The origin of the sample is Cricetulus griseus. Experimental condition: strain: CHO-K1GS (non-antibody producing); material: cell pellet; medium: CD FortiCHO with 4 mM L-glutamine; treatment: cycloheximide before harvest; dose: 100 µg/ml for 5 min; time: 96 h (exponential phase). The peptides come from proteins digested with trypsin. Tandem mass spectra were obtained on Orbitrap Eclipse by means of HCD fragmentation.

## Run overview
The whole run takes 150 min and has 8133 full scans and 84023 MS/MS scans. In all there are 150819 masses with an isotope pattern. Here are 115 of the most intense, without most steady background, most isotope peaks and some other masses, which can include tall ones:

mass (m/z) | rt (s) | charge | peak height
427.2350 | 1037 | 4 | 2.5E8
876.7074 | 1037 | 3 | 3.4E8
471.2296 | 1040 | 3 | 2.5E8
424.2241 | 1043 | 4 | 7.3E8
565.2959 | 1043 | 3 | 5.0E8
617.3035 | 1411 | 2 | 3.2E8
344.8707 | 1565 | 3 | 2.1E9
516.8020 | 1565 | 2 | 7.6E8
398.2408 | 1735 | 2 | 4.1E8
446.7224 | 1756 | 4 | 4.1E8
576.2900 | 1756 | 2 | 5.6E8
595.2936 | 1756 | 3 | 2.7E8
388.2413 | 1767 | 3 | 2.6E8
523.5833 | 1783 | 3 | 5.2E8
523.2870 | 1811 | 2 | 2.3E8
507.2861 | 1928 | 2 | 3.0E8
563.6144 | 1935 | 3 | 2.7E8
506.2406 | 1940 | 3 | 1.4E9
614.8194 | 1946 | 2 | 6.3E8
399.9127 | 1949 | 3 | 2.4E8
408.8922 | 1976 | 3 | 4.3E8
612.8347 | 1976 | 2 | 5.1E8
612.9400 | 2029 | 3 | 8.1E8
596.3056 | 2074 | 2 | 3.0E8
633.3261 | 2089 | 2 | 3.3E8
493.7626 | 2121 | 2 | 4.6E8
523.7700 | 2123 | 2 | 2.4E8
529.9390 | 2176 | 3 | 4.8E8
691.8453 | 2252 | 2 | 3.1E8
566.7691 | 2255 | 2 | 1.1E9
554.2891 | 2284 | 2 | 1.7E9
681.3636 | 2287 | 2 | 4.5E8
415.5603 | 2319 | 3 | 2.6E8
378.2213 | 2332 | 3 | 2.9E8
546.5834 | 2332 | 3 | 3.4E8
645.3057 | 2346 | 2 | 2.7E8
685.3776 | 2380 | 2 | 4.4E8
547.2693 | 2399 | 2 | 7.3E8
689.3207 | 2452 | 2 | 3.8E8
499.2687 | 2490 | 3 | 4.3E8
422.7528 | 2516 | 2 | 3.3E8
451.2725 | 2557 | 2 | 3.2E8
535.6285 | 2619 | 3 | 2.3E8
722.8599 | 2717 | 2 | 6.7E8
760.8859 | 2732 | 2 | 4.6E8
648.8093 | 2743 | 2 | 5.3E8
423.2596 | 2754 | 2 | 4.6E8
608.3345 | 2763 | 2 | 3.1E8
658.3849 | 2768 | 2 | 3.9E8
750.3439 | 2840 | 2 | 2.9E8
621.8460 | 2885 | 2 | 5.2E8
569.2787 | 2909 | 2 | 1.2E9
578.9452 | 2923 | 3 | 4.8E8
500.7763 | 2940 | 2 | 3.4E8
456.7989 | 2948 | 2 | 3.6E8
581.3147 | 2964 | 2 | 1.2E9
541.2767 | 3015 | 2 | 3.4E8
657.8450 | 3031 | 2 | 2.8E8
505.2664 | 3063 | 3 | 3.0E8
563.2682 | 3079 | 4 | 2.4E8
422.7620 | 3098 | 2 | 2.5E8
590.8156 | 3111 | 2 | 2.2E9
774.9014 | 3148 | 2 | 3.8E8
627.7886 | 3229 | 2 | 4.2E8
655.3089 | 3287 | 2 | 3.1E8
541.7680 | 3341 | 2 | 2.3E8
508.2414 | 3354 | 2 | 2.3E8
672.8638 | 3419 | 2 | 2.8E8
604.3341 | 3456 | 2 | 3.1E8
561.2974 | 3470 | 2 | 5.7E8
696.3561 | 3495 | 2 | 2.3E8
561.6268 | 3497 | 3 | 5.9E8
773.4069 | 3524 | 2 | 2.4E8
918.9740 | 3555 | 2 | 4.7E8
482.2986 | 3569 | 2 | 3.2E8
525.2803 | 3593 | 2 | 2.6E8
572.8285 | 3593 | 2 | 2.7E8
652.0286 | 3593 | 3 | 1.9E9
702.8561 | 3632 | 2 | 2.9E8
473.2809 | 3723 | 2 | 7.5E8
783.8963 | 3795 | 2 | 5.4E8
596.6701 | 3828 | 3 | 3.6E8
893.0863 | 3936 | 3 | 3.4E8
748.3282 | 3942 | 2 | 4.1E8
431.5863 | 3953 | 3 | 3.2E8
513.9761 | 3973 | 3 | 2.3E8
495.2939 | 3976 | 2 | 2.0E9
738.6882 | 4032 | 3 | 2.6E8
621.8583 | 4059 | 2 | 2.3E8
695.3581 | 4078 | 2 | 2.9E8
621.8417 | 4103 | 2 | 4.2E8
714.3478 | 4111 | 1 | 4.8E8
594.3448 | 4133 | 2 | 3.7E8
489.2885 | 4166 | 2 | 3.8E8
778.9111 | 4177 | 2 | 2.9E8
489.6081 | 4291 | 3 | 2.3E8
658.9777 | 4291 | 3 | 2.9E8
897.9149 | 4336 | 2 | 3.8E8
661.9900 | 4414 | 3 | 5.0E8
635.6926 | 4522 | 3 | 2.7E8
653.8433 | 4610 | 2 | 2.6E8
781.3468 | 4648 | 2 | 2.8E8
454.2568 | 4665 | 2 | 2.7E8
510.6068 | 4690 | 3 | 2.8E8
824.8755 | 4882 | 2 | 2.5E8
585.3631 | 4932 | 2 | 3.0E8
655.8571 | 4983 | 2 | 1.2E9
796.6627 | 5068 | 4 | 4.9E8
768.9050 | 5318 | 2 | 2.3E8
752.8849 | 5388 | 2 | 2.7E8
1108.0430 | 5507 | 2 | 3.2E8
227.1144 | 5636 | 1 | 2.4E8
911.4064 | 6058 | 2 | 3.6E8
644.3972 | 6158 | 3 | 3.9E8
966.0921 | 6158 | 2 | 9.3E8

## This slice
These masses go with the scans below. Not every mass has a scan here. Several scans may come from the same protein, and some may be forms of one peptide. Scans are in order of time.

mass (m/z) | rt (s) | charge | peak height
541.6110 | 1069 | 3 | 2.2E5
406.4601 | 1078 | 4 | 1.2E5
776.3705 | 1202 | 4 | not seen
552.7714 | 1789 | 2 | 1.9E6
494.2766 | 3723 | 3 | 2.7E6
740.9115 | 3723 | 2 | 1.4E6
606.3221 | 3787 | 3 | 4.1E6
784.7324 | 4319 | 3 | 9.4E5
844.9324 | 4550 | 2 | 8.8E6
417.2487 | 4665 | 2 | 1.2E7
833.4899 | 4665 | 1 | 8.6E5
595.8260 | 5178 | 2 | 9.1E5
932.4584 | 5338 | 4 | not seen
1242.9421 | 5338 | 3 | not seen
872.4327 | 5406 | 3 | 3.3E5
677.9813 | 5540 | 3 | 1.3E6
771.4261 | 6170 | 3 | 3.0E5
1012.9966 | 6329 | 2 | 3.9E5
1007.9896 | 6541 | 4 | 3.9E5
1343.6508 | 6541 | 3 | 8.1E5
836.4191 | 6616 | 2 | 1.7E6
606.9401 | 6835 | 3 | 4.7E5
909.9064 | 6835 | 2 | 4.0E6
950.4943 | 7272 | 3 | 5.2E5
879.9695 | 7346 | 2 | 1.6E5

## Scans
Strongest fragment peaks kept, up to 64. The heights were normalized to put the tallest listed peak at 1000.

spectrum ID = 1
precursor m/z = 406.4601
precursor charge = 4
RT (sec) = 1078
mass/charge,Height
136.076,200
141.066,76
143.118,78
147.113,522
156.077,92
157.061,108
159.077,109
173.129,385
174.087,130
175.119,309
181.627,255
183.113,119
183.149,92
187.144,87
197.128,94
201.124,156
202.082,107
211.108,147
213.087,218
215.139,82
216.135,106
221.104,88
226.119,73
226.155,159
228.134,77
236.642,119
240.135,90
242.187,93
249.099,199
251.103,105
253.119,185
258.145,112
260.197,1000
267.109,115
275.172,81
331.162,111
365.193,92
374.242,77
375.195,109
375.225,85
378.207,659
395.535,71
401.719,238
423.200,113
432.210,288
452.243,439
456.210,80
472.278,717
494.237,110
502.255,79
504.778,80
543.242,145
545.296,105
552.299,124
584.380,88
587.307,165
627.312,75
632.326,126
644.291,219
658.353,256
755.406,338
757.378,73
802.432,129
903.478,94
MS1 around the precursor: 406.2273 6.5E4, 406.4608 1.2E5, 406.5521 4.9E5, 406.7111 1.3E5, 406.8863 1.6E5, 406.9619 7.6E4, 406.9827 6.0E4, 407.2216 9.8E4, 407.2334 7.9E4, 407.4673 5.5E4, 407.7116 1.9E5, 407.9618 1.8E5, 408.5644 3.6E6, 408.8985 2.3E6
Sequence: EHVGASSSLPPREEK
ID confidence: fairly confident
Annotation: y1 147.11 | internal VGA 228.13 | b2-H2O 249.10 | y2-H2O 258.15 | b2 267.11 | internal HVGA 365.19 | y6^2 378.21 | b4 423.20 | b5 494.24 | y5 658.35 | y6 755.41

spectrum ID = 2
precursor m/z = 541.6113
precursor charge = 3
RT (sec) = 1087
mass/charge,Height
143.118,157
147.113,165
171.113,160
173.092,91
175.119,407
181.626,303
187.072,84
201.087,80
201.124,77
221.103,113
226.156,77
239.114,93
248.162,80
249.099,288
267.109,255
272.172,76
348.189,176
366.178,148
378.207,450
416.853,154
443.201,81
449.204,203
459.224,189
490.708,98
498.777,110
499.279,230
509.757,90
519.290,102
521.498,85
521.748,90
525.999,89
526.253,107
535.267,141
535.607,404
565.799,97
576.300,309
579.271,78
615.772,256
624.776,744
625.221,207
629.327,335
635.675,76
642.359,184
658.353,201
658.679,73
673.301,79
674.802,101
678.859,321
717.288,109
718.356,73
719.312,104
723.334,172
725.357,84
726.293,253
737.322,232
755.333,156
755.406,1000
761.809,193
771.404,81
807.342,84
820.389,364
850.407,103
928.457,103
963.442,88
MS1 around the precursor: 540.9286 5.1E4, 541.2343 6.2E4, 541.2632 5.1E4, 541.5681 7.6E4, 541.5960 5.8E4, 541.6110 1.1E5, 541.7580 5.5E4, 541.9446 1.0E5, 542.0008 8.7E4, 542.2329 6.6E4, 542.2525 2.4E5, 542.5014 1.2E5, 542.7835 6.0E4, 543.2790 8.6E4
Same neutral mass as scan 1, at another charge and at about the same time. The peaks in common include that scan's b2, y1, y5, y6 and y6^2.
Sequence: EHVGASSSLPPREEK
ID confidence: fairly confident
Annotation: y1 147.11 | a2 239.11 | b2-H2O 249.10 | b2 267.11 | b3 366.18 | y6^2 378.21 | parent-H2O^3 535.61 | y12^2 629.33 | y5 658.35 | y13^2 678.86 | b8-H2O 737.32 | b8 755.33 | y6 755.41 | b9-H2O 850.41
Likely also present: HTHIDKPDC[Carbamidomethyl]SGPPM[Oxidation]DISNK (4+, m/z 542.00): y3 348.19 | y5 576.30 | y6 723.33 | y7 820.39

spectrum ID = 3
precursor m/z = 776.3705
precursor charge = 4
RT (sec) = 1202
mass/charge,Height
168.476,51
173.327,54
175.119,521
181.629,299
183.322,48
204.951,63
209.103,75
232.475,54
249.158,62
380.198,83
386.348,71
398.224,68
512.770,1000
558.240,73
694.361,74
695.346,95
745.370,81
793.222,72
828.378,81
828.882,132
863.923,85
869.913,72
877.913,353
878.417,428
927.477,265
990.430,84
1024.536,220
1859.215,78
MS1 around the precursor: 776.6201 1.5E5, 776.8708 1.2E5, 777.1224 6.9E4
Sequence: unknown

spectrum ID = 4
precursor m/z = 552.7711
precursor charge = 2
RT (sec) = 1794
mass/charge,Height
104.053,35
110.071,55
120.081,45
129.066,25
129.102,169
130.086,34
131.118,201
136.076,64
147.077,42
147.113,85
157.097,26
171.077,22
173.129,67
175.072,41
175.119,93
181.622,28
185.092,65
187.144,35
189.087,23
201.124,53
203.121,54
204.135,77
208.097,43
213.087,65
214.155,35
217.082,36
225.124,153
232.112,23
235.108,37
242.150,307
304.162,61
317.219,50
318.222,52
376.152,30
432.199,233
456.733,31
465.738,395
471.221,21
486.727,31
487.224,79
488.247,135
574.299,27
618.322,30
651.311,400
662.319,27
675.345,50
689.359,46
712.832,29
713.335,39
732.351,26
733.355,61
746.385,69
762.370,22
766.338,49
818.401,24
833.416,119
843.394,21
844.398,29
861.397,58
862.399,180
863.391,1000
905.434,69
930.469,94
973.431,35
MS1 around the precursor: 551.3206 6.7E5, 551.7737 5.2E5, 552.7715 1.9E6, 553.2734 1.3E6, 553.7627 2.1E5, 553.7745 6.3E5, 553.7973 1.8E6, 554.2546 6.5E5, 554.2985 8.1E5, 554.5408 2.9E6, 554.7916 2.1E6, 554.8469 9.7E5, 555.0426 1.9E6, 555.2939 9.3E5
Sequence: IQPDYPSER
ID confidence: confident
Annotation: immonium Y 136.08 | internal PS-CO 157.10 | y1 175.12 | internal PS 185.09 | internal SE-CO 189.09 | internal PD 213.09 | a2 214.16 | internal SE 217.08 | b2-NH3 225.12 | b2 242.15 | y2 304.16 | internal PDY 376.15 | y7^2 432.20 | y4-NH3 471.22 | y8-H2O^2 487.22 | y4 488.25 | y5 651.31 | y6 766.34 | y7 863.39 | y8-H2O 973.43

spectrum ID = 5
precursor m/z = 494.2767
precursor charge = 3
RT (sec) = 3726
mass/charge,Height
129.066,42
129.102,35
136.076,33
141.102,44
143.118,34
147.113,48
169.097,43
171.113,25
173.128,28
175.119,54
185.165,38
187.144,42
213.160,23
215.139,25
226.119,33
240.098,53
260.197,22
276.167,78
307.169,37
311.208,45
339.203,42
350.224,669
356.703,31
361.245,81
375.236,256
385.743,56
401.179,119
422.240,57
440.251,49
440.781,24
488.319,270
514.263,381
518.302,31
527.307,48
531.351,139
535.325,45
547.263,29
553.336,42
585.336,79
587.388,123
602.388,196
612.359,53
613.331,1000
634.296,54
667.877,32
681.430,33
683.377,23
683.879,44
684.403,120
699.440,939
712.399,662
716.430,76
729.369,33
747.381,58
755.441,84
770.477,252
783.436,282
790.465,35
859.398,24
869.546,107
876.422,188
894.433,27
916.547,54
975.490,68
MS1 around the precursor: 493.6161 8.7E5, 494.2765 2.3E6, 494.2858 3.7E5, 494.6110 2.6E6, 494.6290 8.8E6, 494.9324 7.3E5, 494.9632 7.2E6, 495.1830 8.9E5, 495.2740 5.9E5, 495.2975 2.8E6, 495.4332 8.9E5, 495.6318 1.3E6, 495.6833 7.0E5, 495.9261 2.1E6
Sequence: EQGIHSLEVLVTR
ID confidence: confident
Annotation: y1 175.12 | b2-H2O 240.10 | y2 276.17 | y3 375.24 | y4 488.32 | y9-H2O^2 518.30 | y9^2 527.31 | b5-H2O 547.26 | y5 587.39 | y11^2 612.36 | b6-H2O 634.30 | y12-NH3^2 667.88 | y6 716.43 | b7-H2O 747.38 | b8-H2O 876.42 | b8 894.43 | y8 916.55 | b9-H2O 975.49
Likely also present: REDLVVAPAGITLK (3+, m/z 494.63): y1 147.11 | y2 260.20 | y3 361.25 | b3 401.18 | b4 514.26 | y5 531.35 | y6 602.39 | b5 613.33 | y7 699.44 | b6 712.40 | y8 770.48 | b7 783.44 | y9 869.55

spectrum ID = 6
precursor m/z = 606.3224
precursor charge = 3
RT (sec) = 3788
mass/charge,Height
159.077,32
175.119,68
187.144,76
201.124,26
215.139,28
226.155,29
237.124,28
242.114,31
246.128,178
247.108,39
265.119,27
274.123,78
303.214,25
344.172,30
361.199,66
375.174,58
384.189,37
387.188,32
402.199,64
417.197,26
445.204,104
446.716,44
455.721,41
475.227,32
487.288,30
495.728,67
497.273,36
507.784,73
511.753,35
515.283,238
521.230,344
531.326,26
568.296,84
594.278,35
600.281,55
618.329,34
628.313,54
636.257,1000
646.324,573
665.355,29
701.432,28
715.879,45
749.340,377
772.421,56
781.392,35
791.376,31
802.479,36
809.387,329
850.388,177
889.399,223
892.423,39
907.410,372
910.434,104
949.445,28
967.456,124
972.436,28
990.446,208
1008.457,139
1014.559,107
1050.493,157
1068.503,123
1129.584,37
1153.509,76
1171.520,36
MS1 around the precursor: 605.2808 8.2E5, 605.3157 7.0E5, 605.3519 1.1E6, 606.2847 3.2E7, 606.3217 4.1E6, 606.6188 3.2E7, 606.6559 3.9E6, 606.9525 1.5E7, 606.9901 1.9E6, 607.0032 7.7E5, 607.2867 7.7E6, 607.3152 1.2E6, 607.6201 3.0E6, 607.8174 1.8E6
Sequence: C[Carbamidomethyl]ILTTVDPDTGIIDRK
ID confidence: fairly confident
Annotation: a2 246.13 | b2 274.12 | y2 303.21 | y9^2 507.78 | y4 531.33 | y12^2 665.36 | y6 701.43 | y13^2 715.88 | y14^2 772.42 | y7 802.48 | y9 1014.56 | y10 1129.58
Likely also present: KGTDIMYTGTIDC[Carbamidomethyl]WR (3+, m/z 606.29): y1 175.12 | y2 361.20 | b4 402.20 | b5 515.28 | y3 521.23 | y4 636.26 | b6 646.32 | y5 749.34 | b7 809.39 | y6 850.39 | y7 907.41 | b8 910.43 | b9 967.46 | y8 1008.46 | b10 1068.50 | y9 1171.52

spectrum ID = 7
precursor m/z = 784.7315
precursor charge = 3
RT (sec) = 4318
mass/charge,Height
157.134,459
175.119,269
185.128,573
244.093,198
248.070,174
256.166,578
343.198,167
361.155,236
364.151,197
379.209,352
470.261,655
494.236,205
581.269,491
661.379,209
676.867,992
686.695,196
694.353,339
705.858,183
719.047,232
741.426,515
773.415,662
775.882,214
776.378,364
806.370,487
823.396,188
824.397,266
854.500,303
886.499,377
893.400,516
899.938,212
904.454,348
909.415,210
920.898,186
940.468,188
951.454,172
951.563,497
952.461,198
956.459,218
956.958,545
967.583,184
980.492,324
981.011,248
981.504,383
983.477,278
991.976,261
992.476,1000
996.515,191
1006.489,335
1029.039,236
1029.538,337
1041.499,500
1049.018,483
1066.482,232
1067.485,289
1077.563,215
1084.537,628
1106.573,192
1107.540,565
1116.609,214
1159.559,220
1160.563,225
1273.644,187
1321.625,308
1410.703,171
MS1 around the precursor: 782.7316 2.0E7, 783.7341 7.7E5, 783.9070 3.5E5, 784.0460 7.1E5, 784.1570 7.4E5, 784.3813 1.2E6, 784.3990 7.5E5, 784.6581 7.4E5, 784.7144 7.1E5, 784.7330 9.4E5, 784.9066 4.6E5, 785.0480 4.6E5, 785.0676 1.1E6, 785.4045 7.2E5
Sequence: ALALANSDSVHIEDAEAVEQ[Deamidated]LR
ID confidence: tentative
Annotation: a2 157.13 | y1 175.12 | b2 185.13 | b3 256.17 | y12^2 705.86 | y16^2 899.94 | y17^2 956.96 | y18-H2O^2 983.48 | y18^2 992.48 | y19^2 1049.02 | y20^2 1084.54 | y10 1160.56 | y11 1273.64 | y12 1410.70

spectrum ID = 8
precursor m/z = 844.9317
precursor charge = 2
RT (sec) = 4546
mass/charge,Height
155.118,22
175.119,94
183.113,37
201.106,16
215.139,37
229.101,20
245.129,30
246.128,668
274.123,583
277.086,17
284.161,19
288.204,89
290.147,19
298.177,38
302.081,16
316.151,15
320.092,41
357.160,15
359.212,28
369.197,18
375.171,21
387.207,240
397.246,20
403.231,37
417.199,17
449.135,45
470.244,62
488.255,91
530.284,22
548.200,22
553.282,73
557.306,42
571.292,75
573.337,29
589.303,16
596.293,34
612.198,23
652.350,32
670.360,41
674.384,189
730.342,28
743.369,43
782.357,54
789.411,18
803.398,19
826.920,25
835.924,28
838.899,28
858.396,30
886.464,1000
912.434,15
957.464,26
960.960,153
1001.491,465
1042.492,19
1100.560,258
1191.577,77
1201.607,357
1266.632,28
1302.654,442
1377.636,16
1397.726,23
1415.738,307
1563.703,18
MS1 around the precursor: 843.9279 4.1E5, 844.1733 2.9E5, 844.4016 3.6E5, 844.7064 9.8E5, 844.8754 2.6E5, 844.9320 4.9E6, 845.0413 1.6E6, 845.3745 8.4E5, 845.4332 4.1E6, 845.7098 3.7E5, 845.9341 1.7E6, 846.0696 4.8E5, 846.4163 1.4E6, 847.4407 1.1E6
Compared with scan 6, this peptide measures about 128.10 Da lighter. The peaks in common include scan 6's b2. Shifted by that mass: that scan's y2 to 175.12 (y1 here), y4 to 403.23 (y3 here), y6 to 573.34 (y5 here), y7 to 674.38 (y6 here), y9 to 886.46 (y8 here).
Sequence: C[Carbamidomethyl]ILTTVDPDTGIIDR
ID confidence: confident
Annotation: y1 175.12 | internal LT 215.14 | a2 246.13 | b2 274.12 | y2 290.15 | internal TVD 316.15 | a3 359.21 | b3-H2O 369.20 | b3 387.21 | y3 403.23 | internal TTVD 417.20 | b4-H2O 470.24 | b4 488.26 | b5-H2O 571.29 | y5 573.34 | b5 589.30 | b6-H2O 670.36 | y6 674.38 | y7 789.41 | b7 803.40 | parent-H2O^2 835.92 | y8 886.46 | y9 1001.49 | y10 1100.56 | y11 1201.61 | y12 1302.65 | y13-H2O 1397.73 | y13 1415.74
Likely also present: DGM[Oxidation]EYPFIGEGEPHVDGEPGDLR (3+, m/z 844.71): y2 288.20 | b3 320.09 | b4 449.14 | y5 557.31 | b5 612.20 | y7 743.37 | y8 858.40 | y9 957.46 | y11 1191.58 | y13 1377.64 | y15 1563.70

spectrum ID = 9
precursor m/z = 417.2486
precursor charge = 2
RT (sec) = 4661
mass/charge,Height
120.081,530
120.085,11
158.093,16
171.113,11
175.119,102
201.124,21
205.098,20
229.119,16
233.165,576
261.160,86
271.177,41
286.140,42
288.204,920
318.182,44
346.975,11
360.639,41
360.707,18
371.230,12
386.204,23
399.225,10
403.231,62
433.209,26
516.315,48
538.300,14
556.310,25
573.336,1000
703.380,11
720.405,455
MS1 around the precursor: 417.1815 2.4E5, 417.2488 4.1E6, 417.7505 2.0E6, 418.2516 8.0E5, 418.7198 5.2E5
Sequence: LFGLDIR
ID confidence: confident
Annotation: immonium F 120.08 | y1-NH3 158.09 | internal GL 171.11 | y1 175.12 | internal LD-CO 201.12 | internal FG 205.10 | internal LD 229.12 | a2 233.17 | b2 261.16 | y2-NH3 271.18 | internal GLD 286.14 | y2 288.20 | b3 318.18 | y6^2 360.71 | y3-NH3 386.20 | internal GLDI 399.23 | y3 403.23 | internal FGLD 433.21 | y4 516.32 | y5-NH3 556.31 | y5 573.34 | y6-NH3 703.38 | y6 720.41

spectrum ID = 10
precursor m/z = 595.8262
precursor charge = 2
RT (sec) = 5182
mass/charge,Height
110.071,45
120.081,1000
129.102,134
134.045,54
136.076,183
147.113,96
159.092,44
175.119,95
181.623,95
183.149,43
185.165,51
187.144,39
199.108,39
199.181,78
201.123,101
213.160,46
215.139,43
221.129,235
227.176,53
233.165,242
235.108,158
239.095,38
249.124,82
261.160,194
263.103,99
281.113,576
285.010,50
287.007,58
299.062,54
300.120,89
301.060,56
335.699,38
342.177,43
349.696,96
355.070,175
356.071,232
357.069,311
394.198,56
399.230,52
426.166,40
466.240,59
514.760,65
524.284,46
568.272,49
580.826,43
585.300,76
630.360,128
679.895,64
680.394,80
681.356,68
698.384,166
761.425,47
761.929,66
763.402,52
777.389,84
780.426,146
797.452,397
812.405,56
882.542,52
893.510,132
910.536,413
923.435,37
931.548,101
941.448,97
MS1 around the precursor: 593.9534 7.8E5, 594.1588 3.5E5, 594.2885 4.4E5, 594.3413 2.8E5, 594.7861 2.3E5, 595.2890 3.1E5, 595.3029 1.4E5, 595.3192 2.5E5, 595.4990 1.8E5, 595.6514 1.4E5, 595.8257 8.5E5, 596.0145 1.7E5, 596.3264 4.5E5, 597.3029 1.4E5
Sequence: DKLNNLVLFD
ID confidence: confident
Annotation: immonium F 120.08 | y1 134.05 | internal LV-CO 185.17 | internal LV 213.16 | internal LF-CO 233.17 | internal LF 261.16 | y2-H2O 263.10 | y2 281.11 | internal LNN 342.18 | b6^2 349.70 | y3 394.20 | b7^2 399.23 | b5-NH3 568.27 | b5 585.30 | b6-NH3 681.36 | b6 698.38 | b7-NH3 780.43 | b7 797.45 | a8 882.54 | b8-NH3 893.51 | b8 910.54

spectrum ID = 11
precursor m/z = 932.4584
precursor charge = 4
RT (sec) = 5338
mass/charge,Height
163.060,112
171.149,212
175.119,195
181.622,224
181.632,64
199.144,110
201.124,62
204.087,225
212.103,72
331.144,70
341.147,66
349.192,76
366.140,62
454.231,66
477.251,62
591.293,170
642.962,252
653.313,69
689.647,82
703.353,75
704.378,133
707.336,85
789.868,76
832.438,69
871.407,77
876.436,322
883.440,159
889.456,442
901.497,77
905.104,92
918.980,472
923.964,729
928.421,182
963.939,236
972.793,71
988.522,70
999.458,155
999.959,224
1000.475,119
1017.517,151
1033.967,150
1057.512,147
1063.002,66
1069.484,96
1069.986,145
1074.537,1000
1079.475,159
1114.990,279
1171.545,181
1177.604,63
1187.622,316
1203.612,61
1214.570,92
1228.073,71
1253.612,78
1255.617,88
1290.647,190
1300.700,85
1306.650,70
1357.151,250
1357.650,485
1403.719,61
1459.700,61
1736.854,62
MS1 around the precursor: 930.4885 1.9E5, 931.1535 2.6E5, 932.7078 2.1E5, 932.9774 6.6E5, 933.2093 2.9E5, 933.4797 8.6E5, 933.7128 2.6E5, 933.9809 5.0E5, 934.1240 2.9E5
Sequence: VVPENLGLQEGTHELC[Carbamidomethyl]YNAAC[Carbamidomethyl]ALIGQGQLNQAMK
ID confidence: fairly confident
Annotation: a2 171.15 | b2 199.14 | internal QAM 331.14 | internal PEN 341.15 | y3 349.19 | internal PENL 454.23 | y4 477.25 | y5 591.29 | y6 704.38 | y7 832.44 | y8 889.46 | y9 1017.52 | y10-NH3 1057.51 | b19^2 1063.00 | y10 1074.54 | y11 1187.62 | y12 1300.70

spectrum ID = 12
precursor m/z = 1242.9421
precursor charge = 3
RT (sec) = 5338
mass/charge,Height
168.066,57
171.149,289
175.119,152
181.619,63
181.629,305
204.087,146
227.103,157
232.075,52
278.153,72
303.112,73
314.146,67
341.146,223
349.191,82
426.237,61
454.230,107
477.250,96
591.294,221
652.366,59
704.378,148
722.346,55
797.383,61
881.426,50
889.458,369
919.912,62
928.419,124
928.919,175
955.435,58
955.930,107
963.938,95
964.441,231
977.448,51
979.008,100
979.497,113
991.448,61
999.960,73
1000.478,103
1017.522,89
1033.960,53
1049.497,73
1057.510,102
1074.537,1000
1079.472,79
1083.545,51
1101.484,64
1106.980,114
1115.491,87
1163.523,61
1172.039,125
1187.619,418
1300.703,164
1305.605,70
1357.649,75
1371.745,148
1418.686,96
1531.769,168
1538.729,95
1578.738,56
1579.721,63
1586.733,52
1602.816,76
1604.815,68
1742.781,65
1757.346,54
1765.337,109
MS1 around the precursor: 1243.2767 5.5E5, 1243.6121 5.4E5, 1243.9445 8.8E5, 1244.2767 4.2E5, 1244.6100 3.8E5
The same neutral mass as scan 11, at another charge and at about the same time. Recurring here: that scan's y4, y5, y6, y8, y9, y10, y11 and y12.
Sequence: VVPENLGLQEGTHELC[Carbamidomethyl]YNAAC[Carbamidomethyl]ALIGQGQLNQAMK
ID confidence: fairly confident
Annotation: a2 171.15 | internal PE 227.10 | internal AC[Carbamidomethyl] 232.08 | y2 278.15 | internal AAC[Carbamidomethyl] 303.11 | internal QGQ 314.15 | internal PEN 341.15 | y3 349.19 | internal PENL 454.23 | y4 477.25 | y5 591.29 | b6 652.37 | y6 704.38 | y8 889.46 | y9-NH3 1000.48 | y9 1017.52 | y10-NH3 1057.51 | y10 1074.54 | y11 1187.62 | y12 1300.70 | y13 1371.75 | y14 1531.77 | y15 1602.82

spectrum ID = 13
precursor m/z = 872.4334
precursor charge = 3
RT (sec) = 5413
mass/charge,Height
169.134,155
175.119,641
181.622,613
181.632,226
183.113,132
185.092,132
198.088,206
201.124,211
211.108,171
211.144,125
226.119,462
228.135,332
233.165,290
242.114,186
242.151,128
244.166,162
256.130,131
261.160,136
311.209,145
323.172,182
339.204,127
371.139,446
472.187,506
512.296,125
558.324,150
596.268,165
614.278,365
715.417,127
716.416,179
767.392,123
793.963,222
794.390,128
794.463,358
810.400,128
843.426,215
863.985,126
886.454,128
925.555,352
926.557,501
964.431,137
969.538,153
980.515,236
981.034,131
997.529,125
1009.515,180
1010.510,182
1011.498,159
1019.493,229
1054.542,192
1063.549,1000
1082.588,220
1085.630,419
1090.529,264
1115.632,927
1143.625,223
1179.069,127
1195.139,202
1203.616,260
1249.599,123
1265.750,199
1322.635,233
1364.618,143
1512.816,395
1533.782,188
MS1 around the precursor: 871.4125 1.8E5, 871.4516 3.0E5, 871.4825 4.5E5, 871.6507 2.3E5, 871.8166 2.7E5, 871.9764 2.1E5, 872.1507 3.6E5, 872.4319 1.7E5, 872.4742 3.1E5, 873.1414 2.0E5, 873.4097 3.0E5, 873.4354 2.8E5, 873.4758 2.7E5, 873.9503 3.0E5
Sequence: [Acetyl]-MNTTPGTVGSDPVILATAGYDHTVR
ID confidence: fairly confident
Annotation: y1 175.12 | internal TPG 256.13 | b3-H2O 371.14 | b4-H2O 472.19 | y4 512.30 | y17^2 886.45 | y9 1019.49 | y21-H2O^2 1054.54 | y21^2 1063.55 | y10 1090.53 | y11 1203.62 | y14 1512.82

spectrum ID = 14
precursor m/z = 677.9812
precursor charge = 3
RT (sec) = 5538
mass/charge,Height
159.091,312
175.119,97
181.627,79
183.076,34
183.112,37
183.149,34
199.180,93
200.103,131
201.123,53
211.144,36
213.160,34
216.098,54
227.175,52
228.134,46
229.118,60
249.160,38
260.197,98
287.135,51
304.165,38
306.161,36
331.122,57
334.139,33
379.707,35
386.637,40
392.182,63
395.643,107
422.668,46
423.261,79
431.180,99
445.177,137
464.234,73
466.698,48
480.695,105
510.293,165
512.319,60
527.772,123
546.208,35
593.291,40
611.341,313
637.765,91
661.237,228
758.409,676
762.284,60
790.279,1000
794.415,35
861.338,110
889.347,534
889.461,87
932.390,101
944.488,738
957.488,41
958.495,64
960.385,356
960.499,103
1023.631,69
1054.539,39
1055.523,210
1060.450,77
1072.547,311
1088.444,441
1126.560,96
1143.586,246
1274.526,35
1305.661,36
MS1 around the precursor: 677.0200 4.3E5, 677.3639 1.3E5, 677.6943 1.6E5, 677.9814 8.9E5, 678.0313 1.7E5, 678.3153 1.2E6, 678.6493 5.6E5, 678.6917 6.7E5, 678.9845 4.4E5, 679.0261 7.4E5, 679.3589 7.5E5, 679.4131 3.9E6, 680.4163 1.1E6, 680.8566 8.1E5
Sequence: GRDC[Carbamidomethyl]GDEVAQWFTSYLK
ID confidence: confident
Annotation: immonium W 159.09 | internal AQ 200.10 | internal EV-CO 201.12 | internal EV 229.12 | y2 260.20 | b6^2 331.12 | y6^2 379.71 | b7-H2O^2 386.64 | b7^2 395.64 | y3 423.26 | b8^2 445.18 | y7-NH3^2 464.23 | b9^2 480.70 | y4 510.29 | y8-H2O^2 527.77 | b5 546.21 | y5 611.34 | b11^2 637.77 | b6 661.24 | y6 758.41 | a7 762.28 | b7 790.28 | b8 889.35 | a9 932.39 | y7 944.49 | b9 960.39 | y8-H2O 1054.54 | y8-NH3 1055.52 | a10 1060.45 | y8 1072.55 | b10 1088.44 | y9-NH3 1126.56 | y9 1143.59 | b11 1274.53

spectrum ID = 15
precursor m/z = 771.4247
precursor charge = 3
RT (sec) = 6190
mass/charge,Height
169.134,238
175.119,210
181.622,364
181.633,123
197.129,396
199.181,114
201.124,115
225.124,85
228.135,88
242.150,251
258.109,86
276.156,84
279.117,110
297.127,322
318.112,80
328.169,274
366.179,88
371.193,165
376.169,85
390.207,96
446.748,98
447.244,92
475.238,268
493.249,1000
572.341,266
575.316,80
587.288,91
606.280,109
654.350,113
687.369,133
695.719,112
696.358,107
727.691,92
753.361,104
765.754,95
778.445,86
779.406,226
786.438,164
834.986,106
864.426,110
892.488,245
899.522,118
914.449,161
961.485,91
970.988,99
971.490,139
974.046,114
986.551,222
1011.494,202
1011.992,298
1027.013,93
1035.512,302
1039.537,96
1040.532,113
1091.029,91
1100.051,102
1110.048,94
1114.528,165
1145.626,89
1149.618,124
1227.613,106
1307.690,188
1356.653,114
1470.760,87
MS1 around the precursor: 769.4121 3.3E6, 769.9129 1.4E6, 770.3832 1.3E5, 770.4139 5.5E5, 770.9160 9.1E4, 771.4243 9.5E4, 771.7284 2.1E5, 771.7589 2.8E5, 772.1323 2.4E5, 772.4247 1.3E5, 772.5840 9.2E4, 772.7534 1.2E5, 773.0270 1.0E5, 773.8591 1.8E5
Sequence: DIHTLAQLISAYSLVDPEKAK
ID confidence: confident
Annotation: a2 201.12 | b3 366.18 | b7^2 390.21 | b8^2 446.75 | y5 572.34 | y10^2 575.32 | y12^2 654.35 | y6 687.37 | parent-NH3^3 765.75 | b7 779.41 | y7 786.44 | b8 892.49 | y8 899.52 | y18^2 974.05 | y9 986.55 | b19-NH3^2 1039.54 | b11-H2O 1145.63 | y10 1149.62 | y12 1307.69

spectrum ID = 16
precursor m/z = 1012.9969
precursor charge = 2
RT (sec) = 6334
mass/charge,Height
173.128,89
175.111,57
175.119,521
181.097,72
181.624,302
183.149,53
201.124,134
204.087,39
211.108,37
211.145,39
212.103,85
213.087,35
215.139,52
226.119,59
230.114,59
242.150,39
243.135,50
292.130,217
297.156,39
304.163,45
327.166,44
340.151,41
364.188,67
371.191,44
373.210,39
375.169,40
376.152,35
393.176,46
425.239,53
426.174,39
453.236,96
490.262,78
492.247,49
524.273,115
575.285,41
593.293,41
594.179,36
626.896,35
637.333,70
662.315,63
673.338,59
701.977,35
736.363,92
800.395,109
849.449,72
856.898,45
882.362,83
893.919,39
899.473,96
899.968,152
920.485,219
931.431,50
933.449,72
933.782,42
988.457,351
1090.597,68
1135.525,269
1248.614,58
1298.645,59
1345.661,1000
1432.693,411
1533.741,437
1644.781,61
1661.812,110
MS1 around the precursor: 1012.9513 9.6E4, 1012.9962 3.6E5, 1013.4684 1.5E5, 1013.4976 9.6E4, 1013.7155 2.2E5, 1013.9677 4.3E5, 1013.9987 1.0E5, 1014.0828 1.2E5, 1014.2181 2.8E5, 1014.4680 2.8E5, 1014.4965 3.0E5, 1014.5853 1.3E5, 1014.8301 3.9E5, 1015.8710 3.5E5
Sequence: SLYQTSPLFGMYFSVER
ID confidence: confident
Annotation: a2 173.13 | y1 175.12 | internal PL-CO 183.15 | b2 201.12 | internal PL 211.15 | internal QT-H2O 212.10 | internal QT 230.11 | internal YQ 292.13 | y2 304.16 | b3 364.19 | internal YQT-H2O 375.17 | internal YQT 393.18 | y4 490.26 | b4 492.25 | b5-H2O 575.29 | b5 593.29 | y5 637.33 | b6-H2O 662.32 | y11^2 673.34 | y6 800.40 | y7 931.43 | y8 988.46 | y9 1135.53 | y10 1248.61 | y11 1345.66 | y12 1432.69 | y13 1533.74 | y14-NH3 1644.78 | y14 1661.81
Likely also present: GILGYTEDQVVSC[Carbamidomethyl]DFNSDSHSSTFDAGAGIALNDNFVK (4+, m/z 1013.47): y6 736.36 | y7 849.45 | y8 920.49 | y10 1090.60

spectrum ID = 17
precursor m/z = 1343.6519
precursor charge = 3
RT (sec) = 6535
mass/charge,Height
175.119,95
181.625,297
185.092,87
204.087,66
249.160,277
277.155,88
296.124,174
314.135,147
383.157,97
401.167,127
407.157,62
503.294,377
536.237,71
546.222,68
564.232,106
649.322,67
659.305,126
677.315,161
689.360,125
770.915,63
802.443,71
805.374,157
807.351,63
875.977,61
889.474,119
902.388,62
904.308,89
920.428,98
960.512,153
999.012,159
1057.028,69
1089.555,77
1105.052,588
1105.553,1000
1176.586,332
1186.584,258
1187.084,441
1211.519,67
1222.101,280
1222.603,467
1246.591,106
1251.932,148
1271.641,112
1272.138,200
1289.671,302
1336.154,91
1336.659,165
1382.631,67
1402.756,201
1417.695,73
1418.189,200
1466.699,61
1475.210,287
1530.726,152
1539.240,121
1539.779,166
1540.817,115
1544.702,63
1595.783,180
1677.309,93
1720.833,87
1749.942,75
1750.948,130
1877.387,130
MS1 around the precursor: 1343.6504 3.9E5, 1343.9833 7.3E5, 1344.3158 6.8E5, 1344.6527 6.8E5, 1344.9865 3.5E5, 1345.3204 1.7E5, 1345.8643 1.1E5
Sequence: LYPSESYLQNYEVAYPDC[Carbamidomethyl]SPIHLISEASLADLNTR
ID confidence: confident
Annotation: y1 175.12 | internal PS 185.09 | a2 249.16 | b2 277.16 | internal PSE-H2O 296.12 | internal PSE 314.14 | internal PSES 401.17 | internal NYE 407.16 | y4 503.29 | internal PSESY 564.23 | a6 649.32 | b6-H2O 659.31 | b6 677.32 | y6 689.36 | y7 802.44 | y8 889.47 | y9 960.51 | y18^2 999.01 | y10 1089.56 | y20^2 1105.05 | y20^2 M+1 1105.55 | y11 1176.59 | y21^2 1186.58 | y21^2 M+1 1187.08 | y22^2 1222.10 | y22^2 M+1 1222.60 | y23^2 1271.64 | y23^2 M+1 1272.14 | y12 1289.67 | y24^2 1336.15 | y24^2 M+1 1336.66 | y13 1402.76 | y25^2 1417.70 | y25^2 M+1 1418.19 | y16 1749.94 | y16 M+1 1750.95 | b33^2 1877.39

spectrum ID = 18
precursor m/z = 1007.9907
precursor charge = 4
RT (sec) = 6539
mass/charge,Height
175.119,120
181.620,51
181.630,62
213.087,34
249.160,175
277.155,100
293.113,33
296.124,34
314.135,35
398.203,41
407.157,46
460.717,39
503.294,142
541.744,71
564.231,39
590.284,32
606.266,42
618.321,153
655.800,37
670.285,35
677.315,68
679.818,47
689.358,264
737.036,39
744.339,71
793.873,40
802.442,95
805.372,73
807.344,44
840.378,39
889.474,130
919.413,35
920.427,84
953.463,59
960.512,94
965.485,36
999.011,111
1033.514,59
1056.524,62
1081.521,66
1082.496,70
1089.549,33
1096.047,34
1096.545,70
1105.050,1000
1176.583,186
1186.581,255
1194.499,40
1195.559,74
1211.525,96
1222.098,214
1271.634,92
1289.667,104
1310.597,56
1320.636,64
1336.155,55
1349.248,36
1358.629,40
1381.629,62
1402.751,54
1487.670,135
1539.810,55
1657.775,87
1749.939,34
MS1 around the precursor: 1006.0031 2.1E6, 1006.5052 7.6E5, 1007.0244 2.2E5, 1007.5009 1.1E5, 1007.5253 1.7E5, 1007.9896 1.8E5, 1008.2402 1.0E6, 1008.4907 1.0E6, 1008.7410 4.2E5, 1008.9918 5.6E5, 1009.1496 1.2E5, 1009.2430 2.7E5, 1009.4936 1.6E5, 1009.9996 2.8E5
The same neutral mass as scan 17, in a different charge state and at about the same time. Shared peaks include that scan's y13, y16, y18^2, y20^2, y21^2, y22^2, y23^2 and y24^2.
Sequence: LYPSESYLQNYEVAYPDC[Carbamidomethyl]SPIHLISEASLADLNTR
ID confidence: confident
Annotation: y1 175.12 | internal PD 213.09 | a2 249.16 | b2 277.16 | internal YE 293.11 | internal PSE-H2O 296.12 | internal PSE 314.14 | internal NYE 407.16 | y4 503.29 | internal PSESY 564.23 | b5 590.28 | y5 618.32 | internal PDC[Carbamidomethyl]SPI 670.29 | b6 677.32 | y6 689.36 | y20^3 737.04 | y7 802.44 | b7 840.38 | y8 889.47 | b8 953.46 | y9 960.51 | y18^2 999.01 | y19^2 1056.52 | b9 1081.52 | y10 1089.55 | y20-H2O^2 1096.05 | y20-NH3^2 1096.55 | y20^2 1105.05 | y11 1176.58 | y21^2 1186.58 | b10 1195.56 | y22^2 1222.10 | y23^2 1271.63 | y12 1289.67 | y24^2 1336.16 | b11 1358.63 | y13 1402.75 | b12 1487.67 | y14 1539.81 | b14 1657.78 | y16 1749.94

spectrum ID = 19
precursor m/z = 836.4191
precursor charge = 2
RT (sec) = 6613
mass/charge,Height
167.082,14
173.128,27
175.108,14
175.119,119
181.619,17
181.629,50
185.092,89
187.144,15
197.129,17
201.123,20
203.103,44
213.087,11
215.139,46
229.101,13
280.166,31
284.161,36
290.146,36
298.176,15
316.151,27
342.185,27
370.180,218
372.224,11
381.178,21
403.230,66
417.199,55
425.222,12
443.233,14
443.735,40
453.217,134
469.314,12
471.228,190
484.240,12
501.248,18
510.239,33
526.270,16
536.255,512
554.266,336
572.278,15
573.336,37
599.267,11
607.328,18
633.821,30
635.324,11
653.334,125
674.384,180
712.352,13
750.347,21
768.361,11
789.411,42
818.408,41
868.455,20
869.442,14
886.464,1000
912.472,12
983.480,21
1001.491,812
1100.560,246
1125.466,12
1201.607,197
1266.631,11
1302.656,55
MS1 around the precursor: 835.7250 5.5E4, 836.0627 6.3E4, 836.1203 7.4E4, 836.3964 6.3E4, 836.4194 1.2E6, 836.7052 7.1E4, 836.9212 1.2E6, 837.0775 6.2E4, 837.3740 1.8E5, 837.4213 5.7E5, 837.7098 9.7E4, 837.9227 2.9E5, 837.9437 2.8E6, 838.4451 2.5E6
Against scan 8, this peptide measures about 17.03 Da lighter. Shared peaks include that scan's y5, y6, y7, y8, y9, y10, y11 and y12. Moved by the same mass: that scan's b3 to 370.18, b4 to 471.23, b5 to 572.28.
Sequence: C[Pyro-carbamidomethyl]ILTTVDPDTGIIDR
ID confidence: leaning
Annotation: internal TV-CO 173.13 | internal TT-CO 175.11 | y1 175.12 | internal DP-CO 185.09 | internal LT-CO 187.14 | internal LT-H2O 197.13 | internal TV 201.12 | internal TT 203.10 | internal DP 213.09 | internal LT 215.14 | a2 229.10 | y2 290.15 | internal TVD 316.15 | a3 342.19 | b3 370.18 | y3 403.23 | internal TTVD 417.20 | a4 443.23 | y8^2 443.74 | b4-H2O 453.22 | b4 471.23 | internal PDTGI 484.24 | y9^2 501.25 | b5-H2O 554.27 | b5 572.28 | y5 573.34 | b6-H2O 653.33 | y6 674.38 | b7-H2O 768.36 | y7 789.41 | y8-H2O 868.46 | y8-NH3 869.44 | y8 886.46 | y9-H2O 983.48 | y9 1001.49 | y10 1100.56 | y11 1201.61 | y12 1302.66

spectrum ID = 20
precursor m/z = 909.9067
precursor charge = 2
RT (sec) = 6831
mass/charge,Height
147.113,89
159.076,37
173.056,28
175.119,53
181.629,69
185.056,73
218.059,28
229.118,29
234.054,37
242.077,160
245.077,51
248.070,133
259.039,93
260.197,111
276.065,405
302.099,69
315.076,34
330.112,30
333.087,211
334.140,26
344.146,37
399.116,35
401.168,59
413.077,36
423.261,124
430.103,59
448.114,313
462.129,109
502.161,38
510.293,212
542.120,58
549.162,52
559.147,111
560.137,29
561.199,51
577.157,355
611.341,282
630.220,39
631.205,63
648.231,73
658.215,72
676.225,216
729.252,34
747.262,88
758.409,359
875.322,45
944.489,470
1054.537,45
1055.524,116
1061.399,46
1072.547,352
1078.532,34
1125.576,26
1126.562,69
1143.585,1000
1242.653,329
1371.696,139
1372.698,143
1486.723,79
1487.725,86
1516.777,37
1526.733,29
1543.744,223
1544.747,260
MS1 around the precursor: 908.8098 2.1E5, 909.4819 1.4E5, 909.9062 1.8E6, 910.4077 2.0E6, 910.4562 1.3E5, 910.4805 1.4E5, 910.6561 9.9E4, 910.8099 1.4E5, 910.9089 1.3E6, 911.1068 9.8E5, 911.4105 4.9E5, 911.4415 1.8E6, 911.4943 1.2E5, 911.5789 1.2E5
Against scan 14, the neutral mass is about 213.12 Da lighter. The peaks in common include scan 14's y2, y3, y4, y5, y6, y7, y8 and y9. Shifted by that mass: scan 14's b5 to 333.09 (b3 here), b6 to 448.11 (b4 here), b7 to 577.16 (b5 here), b8 to 676.23 (b6 here), b9 to 747.26 (b7 here).
Sequence: DC[Carbamidomethyl]GDEVAQWFTSYLK
ID confidence: confident
Annotation: y1 147.11 | internal GD 173.06 | internal C[Carbamidomethyl]G 218.06 | internal EV 229.12 | internal DE 245.08 | a2 248.07 | y2 260.20 | b2 276.07 | internal GDE 302.10 | b3-H2O 315.08 | b3 333.09 | internal DEV 344.15 | internal GDEV 401.17 | y3 423.26 | b4-H2O 430.10 | b4 448.11 | internal C[Carbamidomethyl]GDE 462.13 | y4 510.29 | a5 549.16 | b5-H2O 559.15 | b5 577.16 | y5 611.34 | a6 648.23 | b6-H2O 658.22 | b6 676.23 | b7-H2O 729.25 | b7 747.26 | y6 758.41 | b8 875.32 | y7 944.49 | y8-H2O 1054.54 | y8-NH3 1055.52 | b9 1061.40 | y8 1072.55 | y9-H2O 1125.58 | y9-NH3 1126.56 | y9 1143.59 | y10 1242.65 | y11 1371.70 | y11 M+1 1372.70 | y12 1486.72 | y12 M+1 1487.73 | y13 1543.74 | y13 M+1 1544.75

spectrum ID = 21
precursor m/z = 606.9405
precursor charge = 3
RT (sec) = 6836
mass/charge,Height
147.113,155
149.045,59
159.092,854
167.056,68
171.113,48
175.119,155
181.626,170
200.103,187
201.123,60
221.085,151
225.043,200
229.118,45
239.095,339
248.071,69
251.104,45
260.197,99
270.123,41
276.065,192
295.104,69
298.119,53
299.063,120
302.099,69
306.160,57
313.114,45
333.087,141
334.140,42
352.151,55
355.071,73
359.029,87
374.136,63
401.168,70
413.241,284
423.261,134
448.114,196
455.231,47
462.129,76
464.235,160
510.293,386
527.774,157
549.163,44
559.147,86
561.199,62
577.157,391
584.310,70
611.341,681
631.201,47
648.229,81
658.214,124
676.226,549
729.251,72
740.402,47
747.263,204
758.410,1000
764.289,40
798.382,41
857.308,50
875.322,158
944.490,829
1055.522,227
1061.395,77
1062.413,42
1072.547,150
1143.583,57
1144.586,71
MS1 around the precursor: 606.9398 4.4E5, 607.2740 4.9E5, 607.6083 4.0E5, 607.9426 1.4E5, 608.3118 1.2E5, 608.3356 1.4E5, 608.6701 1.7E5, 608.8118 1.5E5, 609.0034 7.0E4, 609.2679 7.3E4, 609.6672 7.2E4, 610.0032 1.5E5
Same neutral mass as scan 20, at another charge and at about the same time. The peaks in common include that scan's y2, y3, y4, y5, y6, y7, y8 and y9.
Sequence: DC[Carbamidomethyl]GDEVAQWFTSYLK
ID confidence: confident
Annotation: y1 147.11 | immonium W 159.09 | internal VA 171.11 | internal AQ 200.10 | internal EV-CO 201.12 | internal EV 229.12 | a2 248.07 | internal SY 251.10 | y2 260.20 | b2 276.07 | internal GDE 302.10 | b3 333.09 | internal TSY-H2O 334.14 | internal TSY 352.15 | internal GDEV 401.17 | y3 423.26 | b4 448.11 | internal C[Carbamidomethyl]GDE 462.13 | y7-NH3^2 464.24 | y4 510.29 | y8-H2O^2 527.77 | a5 549.16 | b5-H2O 559.15 | b5 577.16 | y5 611.34 | a6 648.23 | b6-H2O 658.21 | b6 676.23 | b7-H2O 729.25 | y6-H2O 740.40 | b7 747.26 | y6 758.41 | b8-H2O 857.31 | b8 875.32 | y7 944.49 | y8-NH3 1055.52 | b9 1061.40 | y8 1072.55 | y9 1143.58 | y9 M+1 1144.59

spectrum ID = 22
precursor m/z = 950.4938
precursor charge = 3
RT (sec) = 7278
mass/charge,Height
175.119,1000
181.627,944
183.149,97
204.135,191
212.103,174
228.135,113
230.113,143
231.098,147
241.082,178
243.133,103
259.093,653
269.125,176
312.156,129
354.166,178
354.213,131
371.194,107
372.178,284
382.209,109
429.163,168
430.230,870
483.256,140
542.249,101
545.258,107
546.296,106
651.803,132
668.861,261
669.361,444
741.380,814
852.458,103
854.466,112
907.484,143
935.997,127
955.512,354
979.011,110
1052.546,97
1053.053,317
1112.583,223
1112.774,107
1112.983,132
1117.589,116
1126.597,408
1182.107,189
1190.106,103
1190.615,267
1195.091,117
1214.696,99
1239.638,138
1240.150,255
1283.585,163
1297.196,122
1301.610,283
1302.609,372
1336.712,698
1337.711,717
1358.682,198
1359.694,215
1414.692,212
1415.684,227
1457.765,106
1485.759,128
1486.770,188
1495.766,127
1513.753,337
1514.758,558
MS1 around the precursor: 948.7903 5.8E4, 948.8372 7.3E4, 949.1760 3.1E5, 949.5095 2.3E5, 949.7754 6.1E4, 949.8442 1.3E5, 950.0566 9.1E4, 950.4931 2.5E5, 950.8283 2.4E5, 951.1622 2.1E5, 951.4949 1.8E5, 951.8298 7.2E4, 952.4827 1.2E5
Sequence: not identified

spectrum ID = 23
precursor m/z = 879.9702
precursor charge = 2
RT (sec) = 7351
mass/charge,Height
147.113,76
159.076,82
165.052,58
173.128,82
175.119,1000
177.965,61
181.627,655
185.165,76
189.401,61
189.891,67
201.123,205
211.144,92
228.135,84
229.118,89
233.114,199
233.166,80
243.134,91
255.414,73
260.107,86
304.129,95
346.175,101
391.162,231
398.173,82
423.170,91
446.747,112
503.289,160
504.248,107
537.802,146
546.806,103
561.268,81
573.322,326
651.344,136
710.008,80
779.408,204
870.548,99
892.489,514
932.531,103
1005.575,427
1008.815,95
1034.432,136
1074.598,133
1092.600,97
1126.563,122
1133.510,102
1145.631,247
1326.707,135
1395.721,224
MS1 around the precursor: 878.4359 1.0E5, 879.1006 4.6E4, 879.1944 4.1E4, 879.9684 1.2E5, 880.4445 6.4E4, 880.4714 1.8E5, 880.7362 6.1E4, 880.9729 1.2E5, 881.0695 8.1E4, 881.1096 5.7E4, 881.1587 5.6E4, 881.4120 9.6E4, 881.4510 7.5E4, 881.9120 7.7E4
Relative to scan 15, the neutral mass is about 553.33 Da lighter. Shared peaks include that scan's b7, b8 and b8^2. Shifted by that mass: that scan's y7 to 233.11 (y2 here).
Sequence: DIHTLAQLISAYSLVD
ID confidence: confident
Annotation: internal SA 159.08 | a2 201.12 | b2 229.12 | y2 233.11 | b8^2 446.75 | b9^2 503.29 | b10-H2O^2 537.80 | b10^2 546.81 | b11-H2O^2 573.32 | b6 651.34 | b7 779.41 | b8 892.49 | b9 1005.58 | b10-H2O 1074.60 | b10 1092.60 | b11-H2O 1145.63 | b12 1326.71 | b13-H2O 1395.72

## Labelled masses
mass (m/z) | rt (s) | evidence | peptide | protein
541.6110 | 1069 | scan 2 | EHVGASSSLPPREEK | Sap130
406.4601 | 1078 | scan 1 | EHVGASSSLPPREEK | Sap130
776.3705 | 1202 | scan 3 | not assigned | -
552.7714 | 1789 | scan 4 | IQPDYPSER | Sap130
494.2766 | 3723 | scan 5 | EQGIHSLEVLVTR | Mitochondrial disaggregase (G3ICU8)
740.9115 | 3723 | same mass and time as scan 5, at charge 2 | EQGIHSLEVLVTR | Mitochondrial disaggregase (G3ICU8)
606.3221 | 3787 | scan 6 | C[Carbamidomethyl]ILTTVDPDTGIIDRK | Mtarc2
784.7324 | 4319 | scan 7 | ALALANSDSVHIEDAEAVEQ[Deamidated]LR (only a guess) | Steroid hormone receptor ERR1 (G3I885), if the peptide is right
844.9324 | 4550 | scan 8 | C[Carbamidomethyl]ILTTVDPDTGIIDR | Mtarc2
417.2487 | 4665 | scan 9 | LFGLDIR | Mtarc2
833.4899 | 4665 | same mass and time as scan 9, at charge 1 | LFGLDIR | Mtarc2
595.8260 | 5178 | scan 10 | DKLNNLVLFD | Rps25
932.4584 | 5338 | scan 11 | VVPENLGLQEGTHELC[Carbamidomethyl]YNAAC[Carbamidomethyl]ALIGQGQLNQAMK | Srp72
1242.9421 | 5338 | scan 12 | VVPENLGLQEGTHELC[Carbamidomethyl]YNAAC[Carbamidomethyl]ALIGQGQLNQAMK | Srp72
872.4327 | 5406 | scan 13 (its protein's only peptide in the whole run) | [Acetyl]-MNTTPGTVGSDPVILATAGYDHTVR | Mlst8 (rests on one peptide)
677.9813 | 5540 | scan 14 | GRDC[Carbamidomethyl]GDEVAQWFTSYLK | Mtarc2
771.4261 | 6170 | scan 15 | DIHTLAQLISAYSLVDPEKAK | Srp72
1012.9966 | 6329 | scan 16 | SLYQTSPLFGMYFSVER | Mtarc2
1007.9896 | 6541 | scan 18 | LYPSESYLQNYEVAYPDC[Carbamidomethyl]SPIHLISEASLADLNTR | Mtarc2
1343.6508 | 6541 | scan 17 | LYPSESYLQNYEVAYPDC[Carbamidomethyl]SPIHLISEASLADLNTR | Mtarc2
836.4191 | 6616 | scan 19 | C[Pyro-carbamidomethyl]ILTTVDPDTGIIDR (uncertain) | Mtarc2, if the peptide is right
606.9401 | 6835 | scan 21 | DC[Carbamidomethyl]GDEVAQWFTSYLK | Mtarc2
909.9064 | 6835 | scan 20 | DC[Carbamidomethyl]GDEVAQWFTSYLK | Mtarc2
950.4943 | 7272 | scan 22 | not assigned | -
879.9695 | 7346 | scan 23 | DIHTLAQLISAYSLVD | Srp72

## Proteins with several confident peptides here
- Scans 1, 2 and 4: 2 peptides of Histone deacetylase complex subunit SAP130 isoform X1 (Sap130, A0A8C2QEI8). These scans cover residues 72-86 and 438-446 of its 1075 residues.
- Scans 6, 8, 9, 14, 16, 17, 18, 20 and 21: 7 peptides of Mitochondrial amidoxime reducing component 2 (Mtarc2, A0A3L7HI52). These scans cover residues 150-173, 194-228, 274-289 and 307-323 of its 338 residues. Scan 19 may belong here too.
- Scans 11, 12, 15 and 23: 3 peptides of Signal recognition particle subunit SRP72 (Srp72, A0A061IR05). These scans cover residues 164-197 and 480-500 of its 671 residues.